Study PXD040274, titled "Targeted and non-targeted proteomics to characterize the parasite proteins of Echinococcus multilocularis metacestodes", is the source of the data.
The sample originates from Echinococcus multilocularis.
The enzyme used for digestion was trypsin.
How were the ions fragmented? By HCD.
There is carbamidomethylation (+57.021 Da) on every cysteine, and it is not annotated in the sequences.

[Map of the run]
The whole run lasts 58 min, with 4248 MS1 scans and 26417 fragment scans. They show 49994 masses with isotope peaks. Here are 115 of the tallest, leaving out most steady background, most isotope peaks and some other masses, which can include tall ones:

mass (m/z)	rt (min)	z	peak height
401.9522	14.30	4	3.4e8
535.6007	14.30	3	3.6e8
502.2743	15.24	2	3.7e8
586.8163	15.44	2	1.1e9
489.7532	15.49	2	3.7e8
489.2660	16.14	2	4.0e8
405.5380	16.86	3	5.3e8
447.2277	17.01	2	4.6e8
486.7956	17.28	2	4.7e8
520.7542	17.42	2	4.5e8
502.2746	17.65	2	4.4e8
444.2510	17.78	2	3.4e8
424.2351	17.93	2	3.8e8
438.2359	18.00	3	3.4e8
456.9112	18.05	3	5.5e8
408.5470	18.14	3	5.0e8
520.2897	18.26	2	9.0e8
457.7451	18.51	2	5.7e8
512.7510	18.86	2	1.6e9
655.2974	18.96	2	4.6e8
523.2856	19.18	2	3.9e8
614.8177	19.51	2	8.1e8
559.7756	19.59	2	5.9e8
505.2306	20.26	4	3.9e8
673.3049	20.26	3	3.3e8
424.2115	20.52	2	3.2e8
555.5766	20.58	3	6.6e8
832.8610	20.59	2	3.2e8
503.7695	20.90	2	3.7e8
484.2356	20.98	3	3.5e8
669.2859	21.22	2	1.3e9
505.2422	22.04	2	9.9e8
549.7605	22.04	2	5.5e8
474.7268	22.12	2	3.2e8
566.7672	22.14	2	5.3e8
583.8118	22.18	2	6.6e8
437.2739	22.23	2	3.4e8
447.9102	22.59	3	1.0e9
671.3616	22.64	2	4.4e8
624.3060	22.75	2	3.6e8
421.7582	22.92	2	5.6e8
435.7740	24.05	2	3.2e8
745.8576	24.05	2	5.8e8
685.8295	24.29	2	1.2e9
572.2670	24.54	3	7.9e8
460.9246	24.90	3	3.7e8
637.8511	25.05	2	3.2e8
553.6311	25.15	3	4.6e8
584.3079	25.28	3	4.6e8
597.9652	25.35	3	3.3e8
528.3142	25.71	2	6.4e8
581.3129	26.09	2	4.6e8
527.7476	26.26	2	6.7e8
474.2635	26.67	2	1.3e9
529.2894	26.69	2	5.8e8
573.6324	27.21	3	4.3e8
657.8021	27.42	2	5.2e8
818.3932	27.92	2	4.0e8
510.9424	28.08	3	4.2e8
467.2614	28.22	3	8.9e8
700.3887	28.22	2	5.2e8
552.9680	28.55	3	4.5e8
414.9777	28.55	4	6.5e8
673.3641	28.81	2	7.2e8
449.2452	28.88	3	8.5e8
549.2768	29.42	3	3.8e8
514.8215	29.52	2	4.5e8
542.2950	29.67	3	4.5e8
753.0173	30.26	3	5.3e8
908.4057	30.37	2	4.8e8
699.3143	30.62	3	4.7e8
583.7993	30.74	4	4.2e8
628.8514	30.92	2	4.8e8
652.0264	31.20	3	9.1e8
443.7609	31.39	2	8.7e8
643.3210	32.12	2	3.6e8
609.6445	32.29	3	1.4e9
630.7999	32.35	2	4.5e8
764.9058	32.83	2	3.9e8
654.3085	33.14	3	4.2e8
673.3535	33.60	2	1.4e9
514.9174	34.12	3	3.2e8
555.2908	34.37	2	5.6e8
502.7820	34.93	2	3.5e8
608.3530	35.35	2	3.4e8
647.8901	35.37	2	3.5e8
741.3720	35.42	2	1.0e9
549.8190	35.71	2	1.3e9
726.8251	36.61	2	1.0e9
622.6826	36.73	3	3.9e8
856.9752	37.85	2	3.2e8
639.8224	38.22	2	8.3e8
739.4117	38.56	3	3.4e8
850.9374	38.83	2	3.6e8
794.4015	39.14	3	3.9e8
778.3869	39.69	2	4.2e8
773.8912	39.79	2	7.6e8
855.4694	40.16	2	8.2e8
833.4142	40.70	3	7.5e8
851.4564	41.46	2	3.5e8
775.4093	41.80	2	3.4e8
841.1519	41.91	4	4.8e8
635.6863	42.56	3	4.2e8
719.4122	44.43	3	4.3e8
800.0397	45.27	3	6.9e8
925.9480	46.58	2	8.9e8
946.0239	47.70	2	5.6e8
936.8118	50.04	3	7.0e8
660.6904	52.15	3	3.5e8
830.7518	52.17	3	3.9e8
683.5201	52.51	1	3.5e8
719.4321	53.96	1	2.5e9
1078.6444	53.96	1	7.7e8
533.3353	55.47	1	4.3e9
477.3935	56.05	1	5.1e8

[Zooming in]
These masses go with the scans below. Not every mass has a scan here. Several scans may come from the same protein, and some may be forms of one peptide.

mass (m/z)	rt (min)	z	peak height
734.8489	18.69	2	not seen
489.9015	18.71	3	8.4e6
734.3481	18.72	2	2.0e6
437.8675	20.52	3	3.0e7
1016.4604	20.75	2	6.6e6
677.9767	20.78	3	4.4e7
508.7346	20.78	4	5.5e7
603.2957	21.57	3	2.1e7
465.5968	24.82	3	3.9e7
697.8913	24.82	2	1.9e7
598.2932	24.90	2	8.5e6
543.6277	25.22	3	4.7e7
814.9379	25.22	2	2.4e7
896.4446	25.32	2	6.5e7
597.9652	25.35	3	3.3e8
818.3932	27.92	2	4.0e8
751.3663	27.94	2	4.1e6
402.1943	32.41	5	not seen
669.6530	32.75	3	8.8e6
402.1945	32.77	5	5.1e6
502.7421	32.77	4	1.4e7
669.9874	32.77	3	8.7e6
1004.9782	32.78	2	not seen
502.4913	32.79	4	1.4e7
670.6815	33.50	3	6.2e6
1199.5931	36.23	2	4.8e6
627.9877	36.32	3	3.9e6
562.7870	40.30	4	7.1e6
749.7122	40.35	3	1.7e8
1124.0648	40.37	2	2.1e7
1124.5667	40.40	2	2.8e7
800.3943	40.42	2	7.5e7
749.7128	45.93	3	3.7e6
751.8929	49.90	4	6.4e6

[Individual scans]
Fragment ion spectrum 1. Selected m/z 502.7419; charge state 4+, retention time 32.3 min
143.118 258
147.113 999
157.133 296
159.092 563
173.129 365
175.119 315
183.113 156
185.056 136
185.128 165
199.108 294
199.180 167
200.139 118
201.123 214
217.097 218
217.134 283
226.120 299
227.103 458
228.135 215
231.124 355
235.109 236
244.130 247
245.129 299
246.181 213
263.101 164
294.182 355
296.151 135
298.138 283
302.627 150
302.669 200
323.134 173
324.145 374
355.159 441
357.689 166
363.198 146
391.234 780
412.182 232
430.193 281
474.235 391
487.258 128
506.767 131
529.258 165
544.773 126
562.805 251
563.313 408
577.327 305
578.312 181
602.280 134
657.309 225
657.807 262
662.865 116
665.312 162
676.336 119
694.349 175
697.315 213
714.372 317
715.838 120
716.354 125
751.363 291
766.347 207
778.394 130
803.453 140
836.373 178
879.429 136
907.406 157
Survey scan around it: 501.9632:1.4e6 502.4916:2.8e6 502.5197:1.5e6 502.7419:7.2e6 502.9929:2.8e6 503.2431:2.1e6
Fragment annotation: 147.113 (y1) | 294.182 (y2) | 391.234 (y3) | 714.372 (y5) | 357.689 (y5 2+) | 487.258 (y7 2+) | 544.773 (y8 2+) | 602.280 (y9 2+) | 715.838 (y11 2+) | 751.363 (y12 2+) | 263.101 (b2) | 676.336 (b6) | 657.309 (y10-H2O 2+) | 657.807 (y10-NH3 2+) | 235.109 (a2) | 430.193 (int DDKA) | 159.092 (Imm-W)
Hits:
- FDDKAVQDDMKHWPFK as its M+1 isotope | very strong
Protein: Heat shock 70 kDa protein 4 (EmuJ_001085400, A0A068YEZ5)

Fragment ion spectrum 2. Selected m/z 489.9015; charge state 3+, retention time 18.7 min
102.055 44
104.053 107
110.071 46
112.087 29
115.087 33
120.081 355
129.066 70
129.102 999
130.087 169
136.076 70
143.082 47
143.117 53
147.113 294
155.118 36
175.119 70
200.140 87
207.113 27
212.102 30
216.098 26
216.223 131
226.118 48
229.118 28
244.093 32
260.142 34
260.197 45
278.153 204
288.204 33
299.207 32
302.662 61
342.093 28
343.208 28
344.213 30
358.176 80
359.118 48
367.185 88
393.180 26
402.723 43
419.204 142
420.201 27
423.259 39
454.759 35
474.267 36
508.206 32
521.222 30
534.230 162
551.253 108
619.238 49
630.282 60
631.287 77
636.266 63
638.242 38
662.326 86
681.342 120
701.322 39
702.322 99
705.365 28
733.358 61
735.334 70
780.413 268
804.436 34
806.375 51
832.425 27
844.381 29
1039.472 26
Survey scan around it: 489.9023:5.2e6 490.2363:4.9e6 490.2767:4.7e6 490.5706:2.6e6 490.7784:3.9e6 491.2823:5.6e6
Fragment annotation: 147.113 (y1) | 278.153 (y2) | 393.180 (y3) | 508.206 (y4) | 636.266 (y5) | 735.334 (y6) | 806.375 (y7) | 419.204 (b3) | 534.230 (b4) | 662.326 (b5) | 733.358 (b6) | 367.185 (b6 2+) | 832.425 (b7) | 129.102 (y1-H2O) | 130.087 (y1-NH3) | 260.142 (y2-H2O) | 619.238 (y5-NH3) | 358.176 (b6-H2O 2+) | 705.365 (a6) | 804.436 (a7) | 359.118 (int QDD) | 104.053 (Imm-M) | 112.087 (Imm-R-NH3) | 120.081 (Imm-F)
Hits:
- RFDDKAVQDDMK | very strong
Protein: Heat shock 70 kDa protein 4 (EmuJ_001085400, A0A068YEZ5)
Probable co-eluting peptide: AKVEEYLK/2 at m/z 490.28, with 200.140 (b2) | 260.197 (y2) | 299.207 (b3) | 423.259 (y3) | 681.342 (y5) | 780.413 (y6)

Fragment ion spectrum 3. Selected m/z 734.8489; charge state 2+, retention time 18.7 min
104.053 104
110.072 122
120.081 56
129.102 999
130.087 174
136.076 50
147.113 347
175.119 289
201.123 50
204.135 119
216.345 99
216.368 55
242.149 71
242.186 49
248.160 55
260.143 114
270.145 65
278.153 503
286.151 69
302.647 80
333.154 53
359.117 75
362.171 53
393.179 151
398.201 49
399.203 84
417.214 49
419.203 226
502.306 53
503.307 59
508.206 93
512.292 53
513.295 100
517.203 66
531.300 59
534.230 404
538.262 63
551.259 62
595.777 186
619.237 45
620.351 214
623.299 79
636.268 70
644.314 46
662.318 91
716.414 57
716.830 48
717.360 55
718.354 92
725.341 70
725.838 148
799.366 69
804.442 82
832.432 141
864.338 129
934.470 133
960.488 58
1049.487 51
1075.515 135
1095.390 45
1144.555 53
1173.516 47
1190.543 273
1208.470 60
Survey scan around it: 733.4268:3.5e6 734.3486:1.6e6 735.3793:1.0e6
Fragment annotation: 147.113 (y1) | 278.153 (y2) | 393.179 (y3) | 508.206 (y4) | 636.268 (y5) | 934.470 (y8) | 1049.487 (y9) | 419.203 (b3) | 534.230 (b4) | 662.318 (b5) | 832.432 (b7) | 960.488 (b8) | 1075.515 (b9) | 538.262 (b9 2+) | 1190.543 (b10) | 595.777 (b10 2+) | 129.102 (y1-H2O) | 130.087 (y1-NH3) | 260.143 (y2-H2O) | 619.237 (y5-NH3) | 517.203 (b4-NH3) | 644.314 (b5-H2O) | 1173.516 (b10-NH3) | 725.341 (parent-H2O 2+) | 725.838 (parent-NH3 2+) | 359.117 (int QDD) | 104.053 (Imm-M) | 120.081 (Imm-F)
Hits:
- RFDDKAVQDDMK as its M+1 isotope | very strong
Protein: Heat shock 70 kDa protein 4 (EmuJ_001085400, A0A068YEZ5)

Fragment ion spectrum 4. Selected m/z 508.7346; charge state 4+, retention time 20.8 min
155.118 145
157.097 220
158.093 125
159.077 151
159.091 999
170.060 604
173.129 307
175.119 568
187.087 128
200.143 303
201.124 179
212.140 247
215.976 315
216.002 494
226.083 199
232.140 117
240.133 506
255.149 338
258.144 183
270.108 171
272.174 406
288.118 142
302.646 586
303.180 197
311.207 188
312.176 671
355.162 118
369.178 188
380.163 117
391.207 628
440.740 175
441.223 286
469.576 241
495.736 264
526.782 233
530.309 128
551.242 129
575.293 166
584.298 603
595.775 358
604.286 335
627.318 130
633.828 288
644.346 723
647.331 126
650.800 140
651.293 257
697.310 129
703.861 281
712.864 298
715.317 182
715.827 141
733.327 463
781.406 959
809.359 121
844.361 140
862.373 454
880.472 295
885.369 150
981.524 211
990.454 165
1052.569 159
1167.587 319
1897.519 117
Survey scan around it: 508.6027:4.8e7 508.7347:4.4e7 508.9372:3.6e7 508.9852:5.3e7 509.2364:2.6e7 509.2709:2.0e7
Fragment annotation: 175.119 (y1) | 312.176 (y2) | 441.223 (y3) | 604.286 (y4) | 302.646 (y4 2+) | 733.327 (y5) | 862.373 (y6) | 990.454 (y7) | 495.736 (y7 2+) | 595.775 (y9 2+) | 809.359 (y13 2+) | 158.093 (y1-NH3) | 715.317 (y5-H2O) | 844.361 (y6-H2O) | 650.800 (y10-H2O 2+) | 651.293 (y10-NH3 2+) | 272.174 (a2) | 159.091 (Imm-W)
Hits:
- WLDGNQQAEKEEYEHR | very strong
Protein: a variant or close relative of Heat shock 70 kDa protein 4 (EmuJ_001085400, A0A068YEZ5)
Probable co-eluting peptide: VGTVDATVHNNLAGR/3 at m/z 508.60, with 157.097 (b2) | 232.140 (y2) | 258.144 (b3) | 303.180 (y3) | 644.346 (y6) | 781.406 (y7) | 880.472 (y8) | 981.524 (y9) | 1167.587 (y11)

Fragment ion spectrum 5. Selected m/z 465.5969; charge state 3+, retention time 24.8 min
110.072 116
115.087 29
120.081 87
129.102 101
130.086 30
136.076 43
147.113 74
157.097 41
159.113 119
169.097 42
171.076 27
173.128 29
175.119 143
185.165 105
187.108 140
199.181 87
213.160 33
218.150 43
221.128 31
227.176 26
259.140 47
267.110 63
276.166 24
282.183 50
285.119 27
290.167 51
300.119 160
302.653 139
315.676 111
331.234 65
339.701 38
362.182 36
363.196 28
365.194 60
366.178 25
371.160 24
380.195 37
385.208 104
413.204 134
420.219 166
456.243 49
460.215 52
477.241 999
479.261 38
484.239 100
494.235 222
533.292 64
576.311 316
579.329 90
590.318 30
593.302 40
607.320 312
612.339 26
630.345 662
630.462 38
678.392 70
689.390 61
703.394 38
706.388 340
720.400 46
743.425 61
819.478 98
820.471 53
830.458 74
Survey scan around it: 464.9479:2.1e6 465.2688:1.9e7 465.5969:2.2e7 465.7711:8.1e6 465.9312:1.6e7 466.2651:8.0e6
Fragment annotation: 175.119 (y1) | 276.166 (y2) | 363.196 (y3) | 420.219 (y4) | 477.241 (y5) | 576.311 (y6) | 689.390 (y7) | 365.194 (b4) | 494.235 (b5) | 607.320 (b6) | 706.388 (b7) | 819.478 (b8) | 259.140 (y2-NH3) | 460.215 (y5-NH3) | 678.392 (a7) | 129.102 (int VG-CO) | 157.097 (int VG) | 185.165 (int IV-CO) | 213.160 (int IV) | 267.110 (int HE) | 362.182 (int HEI-H2O) | 366.178 (int VHE) | 380.195 (int HEI) | 479.261 (int VHEI) | 110.072 (Imm-H)
Hits:
- GAVHEIVLVGGSTR | very strong
Protein: a variant or close relative of Heat shock 70 kDa protein 4 (EmuJ_001085400, A0A068YEZ5)

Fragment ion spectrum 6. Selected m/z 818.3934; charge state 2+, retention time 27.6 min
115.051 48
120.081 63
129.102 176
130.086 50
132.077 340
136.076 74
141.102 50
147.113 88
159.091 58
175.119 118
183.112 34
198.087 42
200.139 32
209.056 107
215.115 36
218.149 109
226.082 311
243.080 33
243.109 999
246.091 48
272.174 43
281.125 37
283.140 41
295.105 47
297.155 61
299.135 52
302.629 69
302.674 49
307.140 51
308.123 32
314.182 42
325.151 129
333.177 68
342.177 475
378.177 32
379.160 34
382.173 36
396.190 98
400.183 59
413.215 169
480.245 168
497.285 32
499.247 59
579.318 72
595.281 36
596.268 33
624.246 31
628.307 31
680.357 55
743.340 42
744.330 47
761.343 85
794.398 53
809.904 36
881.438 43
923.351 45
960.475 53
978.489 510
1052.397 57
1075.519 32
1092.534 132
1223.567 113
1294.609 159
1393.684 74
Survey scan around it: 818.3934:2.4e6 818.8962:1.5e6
Fragment annotation: 147.113 (y1) | 218.149 (y2) | 333.177 (y3) | 480.245 (y4) | 579.318 (y5) | 680.357 (y6) | 794.398 (y7) | 881.438 (y8) | 978.489 (y9) | 1092.534 (y10) | 1223.567 (y11) | 1294.609 (y12) | 1393.684 (y13) | 243.109 (b2) | 342.177 (b3) | 413.215 (b4) | 129.102 (y1-H2O) | 130.086 (y1-NH3) | 200.139 (y2-H2O) | 960.475 (y9-H2O) | 226.082 (b2-NH3) | 325.151 (b3-NH3) | 396.190 (b4-NH3) | 215.115 (a2) | 314.182 (a3) | 246.091 (int MN) | 281.125 (int NPS-H2O) | 299.135 (int NPS) | 400.183 (int PSNT) | 499.247 (int PSNTV) | 120.081 (Imm-F)
Hits:
- NQVAMNPSNTVFDAK | very strong
Protein: Heat shock 70 kDa protein 4 (EmuJ_001085400, A0A068YEZ5)

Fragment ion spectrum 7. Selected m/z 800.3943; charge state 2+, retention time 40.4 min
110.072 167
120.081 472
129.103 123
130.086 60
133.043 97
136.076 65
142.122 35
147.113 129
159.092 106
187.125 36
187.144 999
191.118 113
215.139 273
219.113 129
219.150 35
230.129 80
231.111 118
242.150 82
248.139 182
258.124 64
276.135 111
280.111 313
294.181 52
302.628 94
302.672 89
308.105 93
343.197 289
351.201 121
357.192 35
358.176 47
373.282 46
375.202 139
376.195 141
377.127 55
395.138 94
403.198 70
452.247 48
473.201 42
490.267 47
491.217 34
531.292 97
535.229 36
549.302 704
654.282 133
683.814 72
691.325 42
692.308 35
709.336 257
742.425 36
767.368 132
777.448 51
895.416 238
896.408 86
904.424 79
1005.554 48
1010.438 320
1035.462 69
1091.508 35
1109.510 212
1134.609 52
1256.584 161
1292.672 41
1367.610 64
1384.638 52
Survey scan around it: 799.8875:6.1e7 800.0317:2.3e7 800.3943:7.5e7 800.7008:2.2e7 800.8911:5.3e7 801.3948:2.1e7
Fragment annotation: 147.113 (y1) | 373.282 (y3) | 777.448 (y7) | 1005.554 (y9) | 1134.609 (y10) | 1292.672 (y12) | 308.105 (b2) | 395.138 (b3) | 129.103 (y1-H2O) | 130.086 (y1-NH3) | 377.127 (b3-H2O) | 133.043 (a1) | 280.111 (a2) | 120.081 (Imm-F)
Hits:
- CFSAEEVSSMVLLK | strong
Protein: a variant or close relative of Heat shock 70 kDa protein 4 (EmuJ_001085400, A0A068YEZ5)
Probable co-eluting peptide: TIQFVDWCPTGFK/2 at m/z 799.89, with 215.139 (b2) | 294.181 (y2) | 343.197 (b3) | 351.201 (y3) | 452.247 (y4) | 490.267 (b4) | 549.302 (y5) | 709.336 (y6) | 895.416 (y7) | 1010.438 (y8) | 1109.510 (y9) | 1384.638 (y11)

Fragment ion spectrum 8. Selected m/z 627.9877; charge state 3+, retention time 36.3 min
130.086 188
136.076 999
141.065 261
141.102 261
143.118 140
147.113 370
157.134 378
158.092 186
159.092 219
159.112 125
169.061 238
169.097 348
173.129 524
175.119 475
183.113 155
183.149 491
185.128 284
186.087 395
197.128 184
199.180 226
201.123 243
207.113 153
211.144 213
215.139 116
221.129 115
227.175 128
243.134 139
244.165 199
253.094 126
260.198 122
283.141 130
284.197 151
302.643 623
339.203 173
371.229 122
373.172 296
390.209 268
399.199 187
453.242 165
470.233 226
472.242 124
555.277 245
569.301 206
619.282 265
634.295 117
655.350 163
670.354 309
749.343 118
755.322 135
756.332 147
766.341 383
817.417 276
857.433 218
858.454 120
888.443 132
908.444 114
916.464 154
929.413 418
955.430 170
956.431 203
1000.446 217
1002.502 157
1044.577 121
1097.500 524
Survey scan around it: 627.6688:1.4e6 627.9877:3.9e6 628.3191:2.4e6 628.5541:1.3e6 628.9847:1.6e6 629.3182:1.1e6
Fragment annotation: 175.119 (y1) | 390.209 (y3) | 619.282 (y5) | 766.341 (y6) | 929.413 (y7) | 1000.446 (y8) | 1097.500 (y9) | 373.172 (b4) | 472.242 (b5) | 158.092 (y1-NH3) | 169.097 (b2-H2O) | 159.112 (a2) | 284.197 (int AVI) | 136.076 (Imm-Y)
Hits:
- VSDAVITVPAYFNDSQR | strong
Protein: a variant or close relative of Heat shock 70 kDa protein 4 (EmuJ_001085400, A0A068YEZ5)
Probable co-eluting peptide: ANPIQNLQNAFTVAHDK/3 at m/z 627.66, with 147.113 (y1) | 186.087 (b2) | 283.141 (b3) | 399.199 (y3) | 470.233 (y4) | 569.301 (y5) | 670.354 (y6) | 817.417 (y7) | 1002.502 (y9)

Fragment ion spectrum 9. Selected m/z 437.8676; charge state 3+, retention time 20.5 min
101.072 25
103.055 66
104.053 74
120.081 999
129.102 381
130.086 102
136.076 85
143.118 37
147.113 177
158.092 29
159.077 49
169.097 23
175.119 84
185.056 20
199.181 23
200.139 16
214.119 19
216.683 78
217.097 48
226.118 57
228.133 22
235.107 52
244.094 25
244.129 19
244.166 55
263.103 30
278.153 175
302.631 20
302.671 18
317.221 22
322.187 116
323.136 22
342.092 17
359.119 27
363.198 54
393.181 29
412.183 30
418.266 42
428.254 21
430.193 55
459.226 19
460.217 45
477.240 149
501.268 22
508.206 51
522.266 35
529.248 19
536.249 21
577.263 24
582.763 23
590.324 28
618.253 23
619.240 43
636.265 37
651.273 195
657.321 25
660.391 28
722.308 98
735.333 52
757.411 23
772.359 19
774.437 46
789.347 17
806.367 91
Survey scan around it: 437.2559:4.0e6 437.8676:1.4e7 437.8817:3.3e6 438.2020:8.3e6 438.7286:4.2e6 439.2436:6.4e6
Relative to scan 2, the neutral mass is about 156.10 Da lighter. Recurring here: that scan's y1, y2, y3, y4, y5, y6 and y7. Moved by the same mass: that scan's b3 to 263.103 (b2 here), b6 to 577.263 (b5 here).
Fragment annotation: 147.113 (y1) | 278.153 (y2) | 393.181 (y3) | 508.206 (y4) | 636.265 (y5) | 735.333 (y6) | 806.367 (y7) | 582.763 (y10 2+) | 263.103 (b2) | 577.263 (b5) | 460.217 (b8 2+) | 129.102 (y1-H2O) | 130.086 (y1-NH3) | 618.253 (y5-H2O) | 619.240 (y5-NH3) | 789.347 (y7-NH3) | 459.226 (y8-NH3 2+) | 235.107 (a2) | 200.139 (int KA) | 228.133 (int VQ) | 244.094 (int QD) | 244.129 (int DK) | 359.119 (int QDD) | 430.193 (int DDKA) | 101.072 (Imm-Q) | 104.053 (Imm-M) | 120.081 (Imm-F)
Hits:
- FDDKAVQDDMK | very strong
Protein: Heat shock 70 kDa protein 4 (EmuJ_001085400, A0A068YEZ5)
Probable co-eluting peptide: VNELTGIK/2 at m/z 437.26, with 214.119 (b2) | 317.221 (y3) | 418.266 (y4) | 660.391 (y6) | 774.437 (y7)

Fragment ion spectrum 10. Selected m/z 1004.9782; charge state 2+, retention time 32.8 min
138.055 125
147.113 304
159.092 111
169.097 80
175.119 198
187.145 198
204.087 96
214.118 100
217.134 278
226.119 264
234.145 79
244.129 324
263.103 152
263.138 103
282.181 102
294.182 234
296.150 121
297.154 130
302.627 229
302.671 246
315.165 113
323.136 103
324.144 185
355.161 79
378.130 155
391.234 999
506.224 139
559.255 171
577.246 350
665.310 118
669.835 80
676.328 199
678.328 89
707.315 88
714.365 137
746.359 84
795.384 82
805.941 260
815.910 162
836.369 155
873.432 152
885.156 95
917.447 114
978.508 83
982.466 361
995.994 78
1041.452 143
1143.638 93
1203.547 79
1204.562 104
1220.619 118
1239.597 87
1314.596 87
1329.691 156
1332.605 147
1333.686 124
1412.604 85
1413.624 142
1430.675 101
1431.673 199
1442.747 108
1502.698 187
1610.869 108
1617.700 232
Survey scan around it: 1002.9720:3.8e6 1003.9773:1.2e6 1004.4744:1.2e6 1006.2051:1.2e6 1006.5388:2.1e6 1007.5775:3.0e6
Fragment annotation: 147.113 (y1) | 294.182 (y2) | 391.234 (y3) | 714.365 (y5) | 1332.605 (y10) | 1431.673 (y11) | 1502.698 (y12) | 815.910 (y13 2+) | 263.103 (b2) | 378.130 (b3) | 506.224 (b4) | 676.328 (b6) | 1617.700 (b13) | 1314.596 (y10-H2O) | 559.255 (b5-H2O) | 707.315 (b12-H2O 2+) | 315.165 (int DKA) | 159.092 (Imm-W)
Hits:
- FDDKAVQ[+0.9840]DDMKHWPFK as its M+1 isotope | strong
Protein: Heat shock 70 kDa protein 4 (EmuJ_001085400, A0A068YEZ5)

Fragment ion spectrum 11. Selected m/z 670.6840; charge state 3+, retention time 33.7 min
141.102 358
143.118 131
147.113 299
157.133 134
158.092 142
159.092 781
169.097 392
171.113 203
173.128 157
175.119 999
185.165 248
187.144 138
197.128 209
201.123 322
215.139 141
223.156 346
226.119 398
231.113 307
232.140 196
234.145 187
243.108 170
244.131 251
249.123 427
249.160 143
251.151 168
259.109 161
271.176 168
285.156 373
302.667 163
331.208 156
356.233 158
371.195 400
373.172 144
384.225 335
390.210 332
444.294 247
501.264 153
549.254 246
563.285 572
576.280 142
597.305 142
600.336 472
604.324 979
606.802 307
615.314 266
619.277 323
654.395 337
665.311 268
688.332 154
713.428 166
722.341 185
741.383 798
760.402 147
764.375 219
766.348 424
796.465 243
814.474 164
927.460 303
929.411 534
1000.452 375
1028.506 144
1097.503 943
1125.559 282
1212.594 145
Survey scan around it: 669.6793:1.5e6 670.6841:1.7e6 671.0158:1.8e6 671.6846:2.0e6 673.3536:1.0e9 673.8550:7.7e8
Relative to scan 8, this peptide measures about 128.09 Da heavier. Shared peaks include that scan's y1, y3, y5, y6, y7, y8 and y9. Shifted by that mass: scan 8's b4 to 501.264 (b5 here), b5 to 600.336 (b6 here).
Fragment annotation: 175.119 (y1) | 390.210 (y3) | 619.277 (y5) | 766.348 (y6) | 929.411 (y7) | 1000.452 (y8) | 1097.503 (y9) | 549.254 (y9 2+) | 501.264 (b5) | 600.336 (b6) | 814.474 (b8) | 158.092 (y1-NH3) | 373.172 (int VSDA)
Hits:
- KVSDAVITVPAYFNDSQR | very strong
Protein: a variant or close relative of Heat shock 70 kDa protein 4 (EmuJ_001085400, A0A068YEZ5)

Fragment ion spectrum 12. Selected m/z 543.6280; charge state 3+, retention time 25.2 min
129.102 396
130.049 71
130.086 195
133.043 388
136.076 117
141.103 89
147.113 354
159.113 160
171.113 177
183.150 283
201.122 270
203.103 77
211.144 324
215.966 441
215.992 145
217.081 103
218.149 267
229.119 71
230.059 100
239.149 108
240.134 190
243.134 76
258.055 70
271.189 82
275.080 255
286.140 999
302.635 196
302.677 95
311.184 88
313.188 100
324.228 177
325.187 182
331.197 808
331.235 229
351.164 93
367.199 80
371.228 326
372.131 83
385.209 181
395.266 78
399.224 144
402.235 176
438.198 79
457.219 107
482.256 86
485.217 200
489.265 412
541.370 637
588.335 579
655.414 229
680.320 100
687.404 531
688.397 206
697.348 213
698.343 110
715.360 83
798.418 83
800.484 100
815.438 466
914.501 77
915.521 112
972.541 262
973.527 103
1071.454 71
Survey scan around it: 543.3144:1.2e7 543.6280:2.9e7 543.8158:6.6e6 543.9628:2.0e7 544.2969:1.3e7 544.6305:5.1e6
Fragment annotation: 147.113 (y1) | 218.149 (y2) | 331.235 (y3) | 541.370 (y5) | 271.189 (y5 2+) | 655.414 (y6) | 815.438 (y7) | 914.501 (y8) | 715.360 (b6) | 129.102 (y1-H2O) | 130.086 (y1-NH3) | 201.122 (y2-NH3) | 798.418 (y7-NH3) | 239.149 (b2-H2O) | 240.134 (b2-NH3) | 482.256 (b4-NH3) | 697.348 (b6-H2O) | 698.343 (b6-NH3) | 324.228 (int PII) | 325.187 (int NPI) | 371.228 (int KEL) | 372.131 (int CNP) | 395.266 (int PIIA) | 485.217 (int CNPI) | 133.043 (Imm-C(cam))
Hits:
- QKELESVCNPIIAK | very strong
Protein: a variant or close relative of Heat shock 70 kDa protein 4 (EmuJ_001085400, A0A068YEZ5)
Probable co-eluting peptide: LGDIVVSAPSK/2 at m/z 543.31, with 171.113 (b2) | 286.140 (b3) | 331.197 (y3) | 399.224 (b4) | 402.235 (y4) | 489.265 (y5) | 588.335 (y6) | 687.404 (y7) | 800.484 (y8) | 972.541 (y10)

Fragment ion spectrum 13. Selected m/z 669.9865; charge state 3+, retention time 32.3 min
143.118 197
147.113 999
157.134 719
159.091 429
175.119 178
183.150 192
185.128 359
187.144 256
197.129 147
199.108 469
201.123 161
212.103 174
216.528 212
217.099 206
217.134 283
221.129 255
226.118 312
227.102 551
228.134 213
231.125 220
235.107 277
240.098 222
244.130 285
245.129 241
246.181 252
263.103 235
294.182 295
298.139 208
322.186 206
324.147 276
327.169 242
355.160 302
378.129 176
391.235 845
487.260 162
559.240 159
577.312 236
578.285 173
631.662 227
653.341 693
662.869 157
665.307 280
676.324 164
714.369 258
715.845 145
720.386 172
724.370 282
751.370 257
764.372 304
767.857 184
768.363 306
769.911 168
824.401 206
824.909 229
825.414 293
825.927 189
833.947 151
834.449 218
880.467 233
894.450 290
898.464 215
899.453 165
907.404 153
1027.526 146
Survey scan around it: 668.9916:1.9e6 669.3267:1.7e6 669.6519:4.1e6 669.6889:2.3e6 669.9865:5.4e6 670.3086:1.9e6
Fragment annotation: 147.113 (y1) | 294.182 (y2) | 391.235 (y3) | 577.312 (y4) | 714.369 (y5) | 487.260 (y7 2+) | 715.845 (y11 2+) | 751.370 (y12 2+) | 263.103 (b2) | 378.129 (b3) | 676.324 (b6) | 235.107 (a2) | 159.091 (Imm-W)
Hits:
- FDDKAVQDDMKHWPFK as its M+1 isotope | very strong
Protein: Heat shock 70 kDa protein 4 (EmuJ_001085400, A0A068YEZ5)

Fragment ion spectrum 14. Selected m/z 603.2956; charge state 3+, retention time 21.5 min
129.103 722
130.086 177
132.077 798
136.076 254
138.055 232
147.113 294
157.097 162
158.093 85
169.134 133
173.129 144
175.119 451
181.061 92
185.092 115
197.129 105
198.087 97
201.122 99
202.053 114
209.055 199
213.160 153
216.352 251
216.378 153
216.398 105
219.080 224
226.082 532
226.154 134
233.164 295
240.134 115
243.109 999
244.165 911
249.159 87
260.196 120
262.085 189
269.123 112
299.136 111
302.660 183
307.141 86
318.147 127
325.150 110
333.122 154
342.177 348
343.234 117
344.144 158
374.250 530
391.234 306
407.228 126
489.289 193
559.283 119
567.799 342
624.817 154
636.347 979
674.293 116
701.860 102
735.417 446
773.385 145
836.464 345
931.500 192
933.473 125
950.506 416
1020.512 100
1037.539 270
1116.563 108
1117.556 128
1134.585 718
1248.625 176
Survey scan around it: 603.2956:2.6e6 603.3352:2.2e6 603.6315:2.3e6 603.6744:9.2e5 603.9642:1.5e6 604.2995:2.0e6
Fragment annotation: 175.119 (y1) | 374.250 (y3) | 636.347 (y5) | 735.417 (y6) | 836.464 (y7) | 950.506 (y8) | 1037.539 (y9) | 1134.585 (y10) | 567.799 (y10 2+) | 1248.625 (y11) | 624.817 (y11 2+) | 243.109 (b2) | 342.177 (b3) | 674.293 (b6) | 158.093 (y1-NH3) | 933.473 (y8-NH3) | 1020.512 (y9-NH3) | 1117.556 (y10-NH3) | 559.283 (y10-NH3 2+) | 226.082 (b2-NH3) | 325.150 (b3-NH3) | 157.097 (int PS-CO) | 173.129 (int TV-CO) | 185.092 (int PS) | 201.122 (int TV) | 219.080 (int AM[+15.9949]) | 262.085 (int M[+15.9949]N) | 299.136 (int NPS) | 318.147 (int VAM[+15.9949]) | 333.122 (int AM[+15.9949]N)
Hits:
- NQVAM[+15.9949]NPSNTVFDAKR | very strong
Protein: Heat shock 70 kDa protein 4 (EmuJ_001085400, A0A068YEZ5)

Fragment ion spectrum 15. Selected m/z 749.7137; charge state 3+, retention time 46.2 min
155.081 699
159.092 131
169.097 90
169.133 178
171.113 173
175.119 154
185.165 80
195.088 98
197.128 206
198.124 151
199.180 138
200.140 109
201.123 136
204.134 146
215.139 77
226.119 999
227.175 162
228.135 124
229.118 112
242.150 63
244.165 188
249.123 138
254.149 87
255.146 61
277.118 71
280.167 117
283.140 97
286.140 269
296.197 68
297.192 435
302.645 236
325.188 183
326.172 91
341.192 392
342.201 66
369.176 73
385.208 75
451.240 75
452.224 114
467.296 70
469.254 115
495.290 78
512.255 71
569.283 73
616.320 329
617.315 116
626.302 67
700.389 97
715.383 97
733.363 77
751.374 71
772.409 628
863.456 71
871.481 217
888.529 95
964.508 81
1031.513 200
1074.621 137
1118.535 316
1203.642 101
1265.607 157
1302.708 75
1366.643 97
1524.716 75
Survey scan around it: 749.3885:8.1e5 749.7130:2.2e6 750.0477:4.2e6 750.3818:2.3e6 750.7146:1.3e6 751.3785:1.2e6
Fragment annotation: 204.134 (y2) | 341.192 (y3) | 469.254 (y4) | 616.320 (y5) | 715.383 (y6) | 772.409 (y7) | 871.481 (y8) | 1031.513 (y9) | 1118.535 (y10) | 1265.607 (y11) | 1366.643 (y12) | 1524.716 (y14) | 155.081 (b2) | 226.119 (b3) | 325.188 (b4) | 495.290 (b6) | 451.240 (y4-H2O) | 452.224 (y4-NH3) | 863.456 (b10-H2O) | 964.508 (b11-H2O) | 198.124 (a3) | 297.192 (a4) | 467.296 (a6) | 169.097 (int PA) | 171.113 (int AV) | 195.088 (int HG) | 201.123 (int ID-CO) | 228.135 (int AVG) | 229.118 (int ID) | 249.123 (int TF) | 286.140 (int GID) | 342.201 (int IDL) | 385.208 (int VGID)
Hits:
- GPAVGIDLGTTFSCVGVFQHGK | very strong
Protein: Heat shock 70 kDa protein 4 (EmuJ_001085400, A0A068YEZ5)

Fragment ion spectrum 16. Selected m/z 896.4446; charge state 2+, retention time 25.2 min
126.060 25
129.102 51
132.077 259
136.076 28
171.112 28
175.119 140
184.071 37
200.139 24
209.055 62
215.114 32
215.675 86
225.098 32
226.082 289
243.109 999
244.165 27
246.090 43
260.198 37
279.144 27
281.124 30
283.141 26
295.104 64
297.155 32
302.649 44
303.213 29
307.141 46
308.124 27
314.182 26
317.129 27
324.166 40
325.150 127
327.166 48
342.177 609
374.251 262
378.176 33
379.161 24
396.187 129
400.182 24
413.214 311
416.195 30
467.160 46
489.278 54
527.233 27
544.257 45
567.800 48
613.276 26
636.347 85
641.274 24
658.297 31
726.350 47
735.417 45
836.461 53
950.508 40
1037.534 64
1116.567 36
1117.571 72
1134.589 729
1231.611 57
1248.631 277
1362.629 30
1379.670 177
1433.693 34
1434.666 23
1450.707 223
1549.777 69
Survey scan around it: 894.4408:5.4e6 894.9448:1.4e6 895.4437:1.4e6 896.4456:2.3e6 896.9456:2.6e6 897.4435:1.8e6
Against scan 14, the neutral mass is about 15.99 Da lighter. Shared peaks include scan 14's y5, y6, y7, y8, y9, y10, y10 2+ and y11. Moved by the same mass: that scan's b6 to 658.297.
Fragment annotation: 175.119 (y1) | 303.213 (y2) | 374.251 (y3) | 489.278 (y4) | 636.347 (y5) | 735.417 (y6) | 836.461 (y7) | 950.508 (y8) | 1037.534 (y9) | 1134.589 (y10) | 567.800 (y10 2+) | 1248.631 (y11) | 1379.670 (y12) | 1450.707 (y13) | 1549.777 (y14) | 243.109 (b2) | 342.177 (b3) | 413.214 (b4) | 544.257 (b5) | 658.297 (b6) | 1117.571 (y10-NH3) | 1231.611 (y11-NH3) | 1433.693 (y13-NH3) | 225.098 (b2-H2O) | 226.082 (b2-NH3) | 324.166 (b3-H2O) | 325.150 (b3-NH3) | 396.187 (b4-NH3) | 527.233 (b5-NH3) | 641.274 (b6-NH3) | 215.114 (a2) | 314.182 (a3) | 171.112 (int VA) | 200.139 (int AK) | 246.090 (int MN) | 317.129 (int AMN) | 400.182 (int PSNT) | 416.195 (int VAMN)
Hits:
- NQVAMNPSNTVFDAKR | very strong
Protein: Heat shock 70 kDa protein 4 (EmuJ_001085400, A0A068YEZ5)

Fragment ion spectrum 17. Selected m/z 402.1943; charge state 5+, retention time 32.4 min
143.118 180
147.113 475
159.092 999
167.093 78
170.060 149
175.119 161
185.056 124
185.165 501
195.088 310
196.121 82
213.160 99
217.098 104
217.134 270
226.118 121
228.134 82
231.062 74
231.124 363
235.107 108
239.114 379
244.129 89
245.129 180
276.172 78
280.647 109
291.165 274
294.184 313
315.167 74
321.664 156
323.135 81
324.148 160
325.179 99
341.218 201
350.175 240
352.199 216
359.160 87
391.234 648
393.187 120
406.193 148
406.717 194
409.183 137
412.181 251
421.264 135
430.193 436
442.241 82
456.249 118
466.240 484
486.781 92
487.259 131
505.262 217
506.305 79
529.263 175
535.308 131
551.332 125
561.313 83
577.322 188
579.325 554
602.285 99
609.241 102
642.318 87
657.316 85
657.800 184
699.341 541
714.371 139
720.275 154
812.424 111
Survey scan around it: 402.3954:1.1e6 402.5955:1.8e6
Fragment annotation: 147.113 (y1) | 294.184 (y2) | 391.234 (y3) | 196.121 (y3 2+) | 577.322 (y4) | 714.371 (y5) | 487.259 (y7 2+) | 325.179 (y7 3+) | 602.285 (y9 2+) | 276.172 (y2-H2O) | 280.647 (y4-NH3 2+) | 657.316 (y10-H2O 2+) | 657.800 (y10-NH3 2+) | 235.107 (a2) | 315.167 (int DKA) | 430.193 (int DDKA) | 159.092 (Imm-W)
Hits:
- FDDKAVQDDMKHWPFK | strong
Protein: Heat shock 70 kDa protein 4 (EmuJ_001085400, A0A068YEZ5)

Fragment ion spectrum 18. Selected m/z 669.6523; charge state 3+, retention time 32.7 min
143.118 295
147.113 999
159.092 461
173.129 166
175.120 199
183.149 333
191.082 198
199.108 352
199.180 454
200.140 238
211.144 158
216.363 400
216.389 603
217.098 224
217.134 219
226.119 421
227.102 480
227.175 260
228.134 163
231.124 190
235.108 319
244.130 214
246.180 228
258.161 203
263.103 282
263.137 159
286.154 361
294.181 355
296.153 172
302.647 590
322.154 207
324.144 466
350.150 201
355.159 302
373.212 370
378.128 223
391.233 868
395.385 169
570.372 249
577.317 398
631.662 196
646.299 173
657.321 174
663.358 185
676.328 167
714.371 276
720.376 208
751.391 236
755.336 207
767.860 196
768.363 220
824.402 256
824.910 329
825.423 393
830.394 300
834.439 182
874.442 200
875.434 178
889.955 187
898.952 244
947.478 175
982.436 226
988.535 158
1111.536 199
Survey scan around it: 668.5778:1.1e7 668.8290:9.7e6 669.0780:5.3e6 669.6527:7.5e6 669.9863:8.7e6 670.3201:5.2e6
The same neutral mass as scan 17, in a different charge state and at about the same time. The peaks in common include that scan's y1, y2, y3, y4 and y5.
Fragment annotation: 147.113 (y1) | 294.181 (y2) | 391.233 (y3) | 577.317 (y4) | 714.371 (y5) | 263.103 (b2) | 378.128 (b3) | 676.328 (b6) | 235.108 (a2) | 159.092 (Imm-W)
Hits:
- FDDKAVQDDMKHWPFK | very strong
Protein: Heat shock 70 kDa protein 4 (EmuJ_001085400, A0A068YEZ5)

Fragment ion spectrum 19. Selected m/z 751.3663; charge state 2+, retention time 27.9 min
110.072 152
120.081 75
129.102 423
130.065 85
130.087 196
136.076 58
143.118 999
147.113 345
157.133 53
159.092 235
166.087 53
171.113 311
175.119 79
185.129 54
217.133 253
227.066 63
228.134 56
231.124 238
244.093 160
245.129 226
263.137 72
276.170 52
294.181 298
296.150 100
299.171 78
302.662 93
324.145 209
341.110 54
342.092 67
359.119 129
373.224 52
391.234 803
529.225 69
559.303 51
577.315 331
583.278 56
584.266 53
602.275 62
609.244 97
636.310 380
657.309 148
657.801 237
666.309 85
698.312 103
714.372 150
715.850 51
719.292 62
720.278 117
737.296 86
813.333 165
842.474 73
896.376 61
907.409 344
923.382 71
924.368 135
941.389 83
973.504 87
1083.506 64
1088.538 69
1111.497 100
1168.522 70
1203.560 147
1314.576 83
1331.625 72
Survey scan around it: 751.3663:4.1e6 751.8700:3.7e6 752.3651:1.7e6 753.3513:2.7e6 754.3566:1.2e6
Compared with scan 18, this peptide measures about 505.22 Da lighter. Shared peaks include that scan's y1, y2, y3, y4 and y5. Moved by the same mass: scan 18's b6 to 171.113 (b2 here).
Fragment annotation: 147.113 (y1) | 294.181 (y2) | 391.234 (y3) | 577.315 (y4) | 714.372 (y5) | 842.474 (y6) | 973.504 (y7) | 1088.538 (y8) | 1203.560 (y9) | 1331.625 (y10) | 666.309 (y10 2+) | 715.850 (y11 2+) | 171.113 (b2) | 299.171 (b3) | 529.225 (b5) | 1111.497 (b9) | 129.102 (y1-H2O) | 130.087 (y1-NH3) | 276.170 (y2-H2O) | 373.224 (y3-H2O) | 559.303 (y4-H2O) | 657.309 (y10-H2O 2+) | 657.801 (y10-NH3 2+) | 907.409 (b8-H2O) | 143.118 (a2) | 1083.506 (a9) | 217.133 (int PF-CO) | 228.134 (int VQ) | 244.093 (int QD) | 245.129 (int PF) | 296.150 (int HW-CO) | 324.145 (int HW) | 359.119 (int QDD) | 583.278 (int MKHW) | 110.072 (Imm-H) | 120.081 (Imm-F) | 159.092 (Imm-W)
Hits:
- AVQDDMKHWPFK | very strong
Protein: Heat shock 70 kDa protein 4 (EmuJ_001085400, A0A068YEZ5)

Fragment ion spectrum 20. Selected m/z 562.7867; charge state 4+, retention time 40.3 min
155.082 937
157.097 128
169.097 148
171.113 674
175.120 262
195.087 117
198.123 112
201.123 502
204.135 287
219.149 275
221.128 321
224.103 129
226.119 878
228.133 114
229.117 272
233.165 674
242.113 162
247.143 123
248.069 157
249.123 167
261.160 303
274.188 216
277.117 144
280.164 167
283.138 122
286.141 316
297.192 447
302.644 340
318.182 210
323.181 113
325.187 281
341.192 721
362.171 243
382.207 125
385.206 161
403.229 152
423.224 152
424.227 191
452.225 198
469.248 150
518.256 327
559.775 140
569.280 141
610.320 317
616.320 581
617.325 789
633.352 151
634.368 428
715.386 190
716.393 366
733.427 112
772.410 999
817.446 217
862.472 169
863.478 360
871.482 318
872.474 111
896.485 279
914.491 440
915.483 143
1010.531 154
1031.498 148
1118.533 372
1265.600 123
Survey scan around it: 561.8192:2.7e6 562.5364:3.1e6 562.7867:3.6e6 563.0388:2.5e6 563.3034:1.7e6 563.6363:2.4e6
Fragment annotation: 204.135 (y2) | 341.192 (y3) | 469.248 (y4) | 616.320 (y5) | 715.386 (y6) | 772.410 (y7) | 871.482 (y8) | 1031.498 (y9) | 1118.533 (y10) | 559.775 (y10 2+) | 1265.600 (y11) | 155.082 (b2) | 226.119 (b3) | 325.187 (b4) | 382.207 (b5) | 610.320 (b7) | 323.181 (y3-H2O) | 452.225 (y4-NH3) | 198.123 (a3) | 297.192 (a4) | 228.133 (int AVG) | 286.141 (int GID) | 385.206 (int VGID) | 617.325 (y5 isotope) | 716.393 (y6 isotope)
Hits:
- GPAVGIDLGTTFSCVGVFQHGK as its M+1 isotope | very strong
Protein: Heat shock 70 kDa protein 4 (EmuJ_001085400, A0A068YEZ5)

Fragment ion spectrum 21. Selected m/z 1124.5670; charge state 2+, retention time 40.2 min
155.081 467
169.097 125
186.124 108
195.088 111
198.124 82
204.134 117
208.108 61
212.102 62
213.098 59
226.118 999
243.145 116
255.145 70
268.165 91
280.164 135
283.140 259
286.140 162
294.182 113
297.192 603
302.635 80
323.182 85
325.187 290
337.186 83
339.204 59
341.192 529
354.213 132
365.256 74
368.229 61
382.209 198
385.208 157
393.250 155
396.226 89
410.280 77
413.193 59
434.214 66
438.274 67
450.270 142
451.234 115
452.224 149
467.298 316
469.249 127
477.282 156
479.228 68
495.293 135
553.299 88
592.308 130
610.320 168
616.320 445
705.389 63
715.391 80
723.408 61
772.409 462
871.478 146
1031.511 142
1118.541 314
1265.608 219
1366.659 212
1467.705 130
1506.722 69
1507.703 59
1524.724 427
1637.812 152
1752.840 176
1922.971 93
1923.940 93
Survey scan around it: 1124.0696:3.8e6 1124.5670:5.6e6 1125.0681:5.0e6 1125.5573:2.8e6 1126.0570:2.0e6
Fragment annotation: 204.134 (y2) | 341.192 (y3) | 469.249 (y4) | 616.320 (y5) | 715.391 (y6) | 772.409 (y7) | 871.478 (y8) | 1031.511 (y9) | 1118.541 (y10) | 1265.608 (y11) | 1366.659 (y12) | 1467.705 (y13) | 1524.724 (y14) | 1637.812 (y15) | 1752.840 (y16) | 155.081 (b2) | 226.118 (b3) | 325.187 (b4) | 382.209 (b5) | 495.293 (b6) | 610.320 (b7) | 723.408 (b8) | 186.124 (y2-H2O) | 323.182 (y3-H2O) | 452.224 (y4-NH3) | 1506.722 (y14-H2O) | 1507.703 (y14-NH3) | 208.108 (b3-H2O) | 477.282 (b6-H2O) | 592.308 (b7-H2O) | 705.389 (b8-H2O) | 198.124 (a3) | 297.192 (a4) | 354.213 (a5) | 467.298 (a6) | 169.097 (int PA) | 195.088 (int HG) | 268.165 (int PAV) | 286.140 (int GID) | 385.208 (int VGID) | 413.193 (int FQH) | 438.274 (int PAVGI) | 553.299 (int PAVGID)
Hits:
- GPAVGIDLGTTFSCVGVFQHGK as its M+1 isotope | very strong
Protein: Heat shock 70 kDa protein 4 (EmuJ_001085400, A0A068YEZ5)

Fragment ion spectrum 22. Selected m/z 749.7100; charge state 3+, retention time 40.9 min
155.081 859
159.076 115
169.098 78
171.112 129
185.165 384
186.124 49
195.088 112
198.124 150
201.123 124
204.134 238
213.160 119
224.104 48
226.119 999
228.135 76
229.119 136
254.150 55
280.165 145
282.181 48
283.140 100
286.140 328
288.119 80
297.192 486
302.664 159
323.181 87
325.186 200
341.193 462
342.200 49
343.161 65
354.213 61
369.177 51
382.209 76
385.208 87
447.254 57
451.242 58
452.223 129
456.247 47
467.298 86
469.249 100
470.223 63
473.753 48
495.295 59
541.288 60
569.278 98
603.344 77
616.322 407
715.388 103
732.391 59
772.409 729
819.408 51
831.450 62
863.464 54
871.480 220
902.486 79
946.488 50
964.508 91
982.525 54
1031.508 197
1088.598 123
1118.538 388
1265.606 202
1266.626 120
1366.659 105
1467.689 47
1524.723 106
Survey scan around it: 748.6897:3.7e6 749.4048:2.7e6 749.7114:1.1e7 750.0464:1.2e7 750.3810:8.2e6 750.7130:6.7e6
Same precursor as scan 15, but 5 min earlier. The peaks in common include that scan's y6, y7, y8, y9, y10, y11, y12 and y14.
Fragment annotation: 204.134 (y2) | 341.193 (y3) | 469.249 (y4) | 616.322 (y5) | 715.388 (y6) | 772.409 (y7) | 871.480 (y8) | 1031.508 (y9) | 1118.538 (y10) | 1265.606 (y11) | 1366.659 (y12) | 1467.689 (y13) | 1524.723 (y14) | 819.408 (y15 2+) | 155.081 (b2) | 226.119 (b3) | 325.186 (b4) | 382.209 (b5) | 495.295 (b6) | 982.525 (b11) | 186.124 (y2-H2O) | 323.181 (y3-H2O) | 451.242 (y4-H2O) | 452.223 (y4-NH3) | 863.464 (b10-H2O) | 964.508 (b11-H2O) | 198.124 (a3) | 297.192 (a4) | 354.213 (a5) | 467.298 (a6) | 159.076 (int GT) | 169.098 (int PA) | 171.112 (int AV) | 195.088 (int HG) | 201.123 (int ID-CO) | 228.135 (int AVG) | 229.119 (int ID) | 286.140 (int GID) | 342.200 (int IDL) | 385.208 (int VGID)
Hits:
- GPAVGIDLGTTFSCVGVFQHGK | very strong
Protein: Heat shock 70 kDa protein 4 (EmuJ_001085400, A0A068YEZ5)

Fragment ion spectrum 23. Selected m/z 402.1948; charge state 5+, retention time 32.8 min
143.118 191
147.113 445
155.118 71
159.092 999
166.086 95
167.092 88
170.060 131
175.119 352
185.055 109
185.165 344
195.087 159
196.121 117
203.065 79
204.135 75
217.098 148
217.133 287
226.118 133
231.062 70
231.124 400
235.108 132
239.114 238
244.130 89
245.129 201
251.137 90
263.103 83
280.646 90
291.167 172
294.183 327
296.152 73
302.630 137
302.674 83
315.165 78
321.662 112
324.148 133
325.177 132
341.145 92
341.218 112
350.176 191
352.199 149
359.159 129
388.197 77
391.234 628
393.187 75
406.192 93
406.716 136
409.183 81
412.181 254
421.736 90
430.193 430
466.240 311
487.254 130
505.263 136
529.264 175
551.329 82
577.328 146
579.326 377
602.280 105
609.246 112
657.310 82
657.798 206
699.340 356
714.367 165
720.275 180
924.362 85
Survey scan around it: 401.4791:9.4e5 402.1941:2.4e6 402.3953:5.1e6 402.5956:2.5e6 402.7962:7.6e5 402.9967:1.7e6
Same precursor as scan 17 and at about the same time. The peaks in common include scan 17's y1, y2, y3, y3 2+, y5, y7 2+, y7 3+ and y9 2+.
Fragment annotation: 147.113 (y1) | 294.183 (y2) | 391.234 (y3) | 196.121 (y3 2+) | 714.367 (y5) | 421.736 (y6 2+) | 487.254 (y7 2+) | 325.177 (y7 3+) | 602.280 (y9 2+) | 263.103 (b2) | 280.646 (y4-NH3 2+) | 657.310 (y10-H2O 2+) | 657.798 (y10-NH3 2+) | 235.108 (a2) | 315.165 (int DKA) | 359.159 (int DDK) | 430.193 (int DDKA) | 159.092 (Imm-W)
Hits:
- FDDKAVQDDMKHWPFK | very strong
Protein: Heat shock 70 kDa protein 4 (EmuJ_001085400, A0A068YEZ5)

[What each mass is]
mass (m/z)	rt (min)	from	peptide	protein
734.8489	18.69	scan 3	RFDDKAVQDDMK as its M+1 isotope	Heat shock 70 kDa protein 4 (A0A068YEZ5)
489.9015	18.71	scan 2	RFDDKAVQDDMK	Heat shock 70 kDa protein 4 (A0A068YEZ5)
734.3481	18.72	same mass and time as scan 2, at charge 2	RFDDKAVQDDMK	Heat shock 70 kDa protein 4 (A0A068YEZ5)
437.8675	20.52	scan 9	FDDKAVQDDMK	Heat shock 70 kDa protein 4 (A0A068YEZ5)
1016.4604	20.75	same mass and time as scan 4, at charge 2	WLDGNQQAEKEEYEHR	a variant or close relative of Heat shock 70 kDa protein 4 (A0A068YEZ5)
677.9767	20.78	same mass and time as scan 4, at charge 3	WLDGNQQAEKEEYEHR	a variant or close relative of Heat shock 70 kDa protein 4 (A0A068YEZ5)
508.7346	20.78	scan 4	WLDGNQQAEKEEYEHR	a variant or close relative of Heat shock 70 kDa protein 4 (A0A068YEZ5)
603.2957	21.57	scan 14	NQVAM[+15.9949]NPSNTVFDAKR	Heat shock 70 kDa protein 4 (A0A068YEZ5)
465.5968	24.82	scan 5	GAVHEIVLVGGSTR	a variant or close relative of Heat shock 70 kDa protein 4 (A0A068YEZ5)
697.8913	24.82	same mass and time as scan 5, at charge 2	GAVHEIVLVGGSTR	a variant or close relative of Heat shock 70 kDa protein 4 (A0A068YEZ5)
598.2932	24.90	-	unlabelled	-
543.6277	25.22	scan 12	QKELESVCNPIIAK	a variant or close relative of Heat shock 70 kDa protein 4 (A0A068YEZ5)
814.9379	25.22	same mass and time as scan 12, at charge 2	QKELESVCNPIIAK	a variant or close relative of Heat shock 70 kDa protein 4 (A0A068YEZ5)
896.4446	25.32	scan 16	NQVAMNPSNTVFDAKR	Heat shock 70 kDa protein 4 (A0A068YEZ5)
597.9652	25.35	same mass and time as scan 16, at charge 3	NQVAMNPSNTVFDAKR	Heat shock 70 kDa protein 4 (A0A068YEZ5)
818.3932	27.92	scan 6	NQVAMNPSNTVFDAK	Heat shock 70 kDa protein 4 (A0A068YEZ5)
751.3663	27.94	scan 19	AVQDDMKHWPFK	Heat shock 70 kDa protein 4 (A0A068YEZ5)
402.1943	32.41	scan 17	FDDKAVQDDMKHWPFK	Heat shock 70 kDa protein 4 (A0A068YEZ5)
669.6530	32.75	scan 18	FDDKAVQDDMKHWPFK	Heat shock 70 kDa protein 4 (A0A068YEZ5)
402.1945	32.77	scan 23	FDDKAVQDDMKHWPFK	Heat shock 70 kDa protein 4 (A0A068YEZ5)
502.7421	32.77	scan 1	FDDKAVQDDMKHWPFK as its M+1 isotope	Heat shock 70 kDa protein 4 (A0A068YEZ5)
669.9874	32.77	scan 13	FDDKAVQDDMKHWPFK as its M+1 isotope	Heat shock 70 kDa protein 4 (A0A068YEZ5)
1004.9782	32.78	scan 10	FDDKAVQ[+0.9840]DDMKHWPFK as its M+1 isotope	Heat shock 70 kDa protein 4 (A0A068YEZ5)
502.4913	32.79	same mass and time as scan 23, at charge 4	FDDKAVQDDMKHWPFK	Heat shock 70 kDa protein 4 (A0A068YEZ5)
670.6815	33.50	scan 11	KVSDAVITVPAYFNDSQR	a variant or close relative of Heat shock 70 kDa protein 4 (A0A068YEZ5)
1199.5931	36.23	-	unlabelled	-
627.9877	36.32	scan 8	VSDAVITVPAYFNDSQR	a variant or close relative of Heat shock 70 kDa protein 4 (A0A068YEZ5)
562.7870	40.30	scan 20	GPAVGIDLGTTFSCVGVFQHGK as its M+1 isotope	Heat shock 70 kDa protein 4 (A0A068YEZ5)
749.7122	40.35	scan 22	GPAVGIDLGTTFSCVGVFQHGK	Heat shock 70 kDa protein 4 (A0A068YEZ5)
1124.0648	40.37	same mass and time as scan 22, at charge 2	GPAVGIDLGTTFSCVGVFQHGK	Heat shock 70 kDa protein 4 (A0A068YEZ5)
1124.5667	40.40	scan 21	GPAVGIDLGTTFSCVGVFQHGK as its M+1 isotope	Heat shock 70 kDa protein 4 (A0A068YEZ5)
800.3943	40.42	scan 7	CFSAEEVSSMVLLK	a variant or close relative of Heat shock 70 kDa protein 4 (A0A068YEZ5)
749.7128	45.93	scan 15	GPAVGIDLGTTFSCVGVFQHGK	Heat shock 70 kDa protein 4 (A0A068YEZ5)
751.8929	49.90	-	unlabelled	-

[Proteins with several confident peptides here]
- Scans 1, 2, 3, 4, 5, 6, 7, 8, 9, 10, 11, 12, 13, 14, 15, 16, 17, 18, 19, 20, 21, 22 and 23: 13 peptides of Heat shock 70 kDa protein 4 (EmuJ_001085400, A0A068YEZ5) or of its close relatives.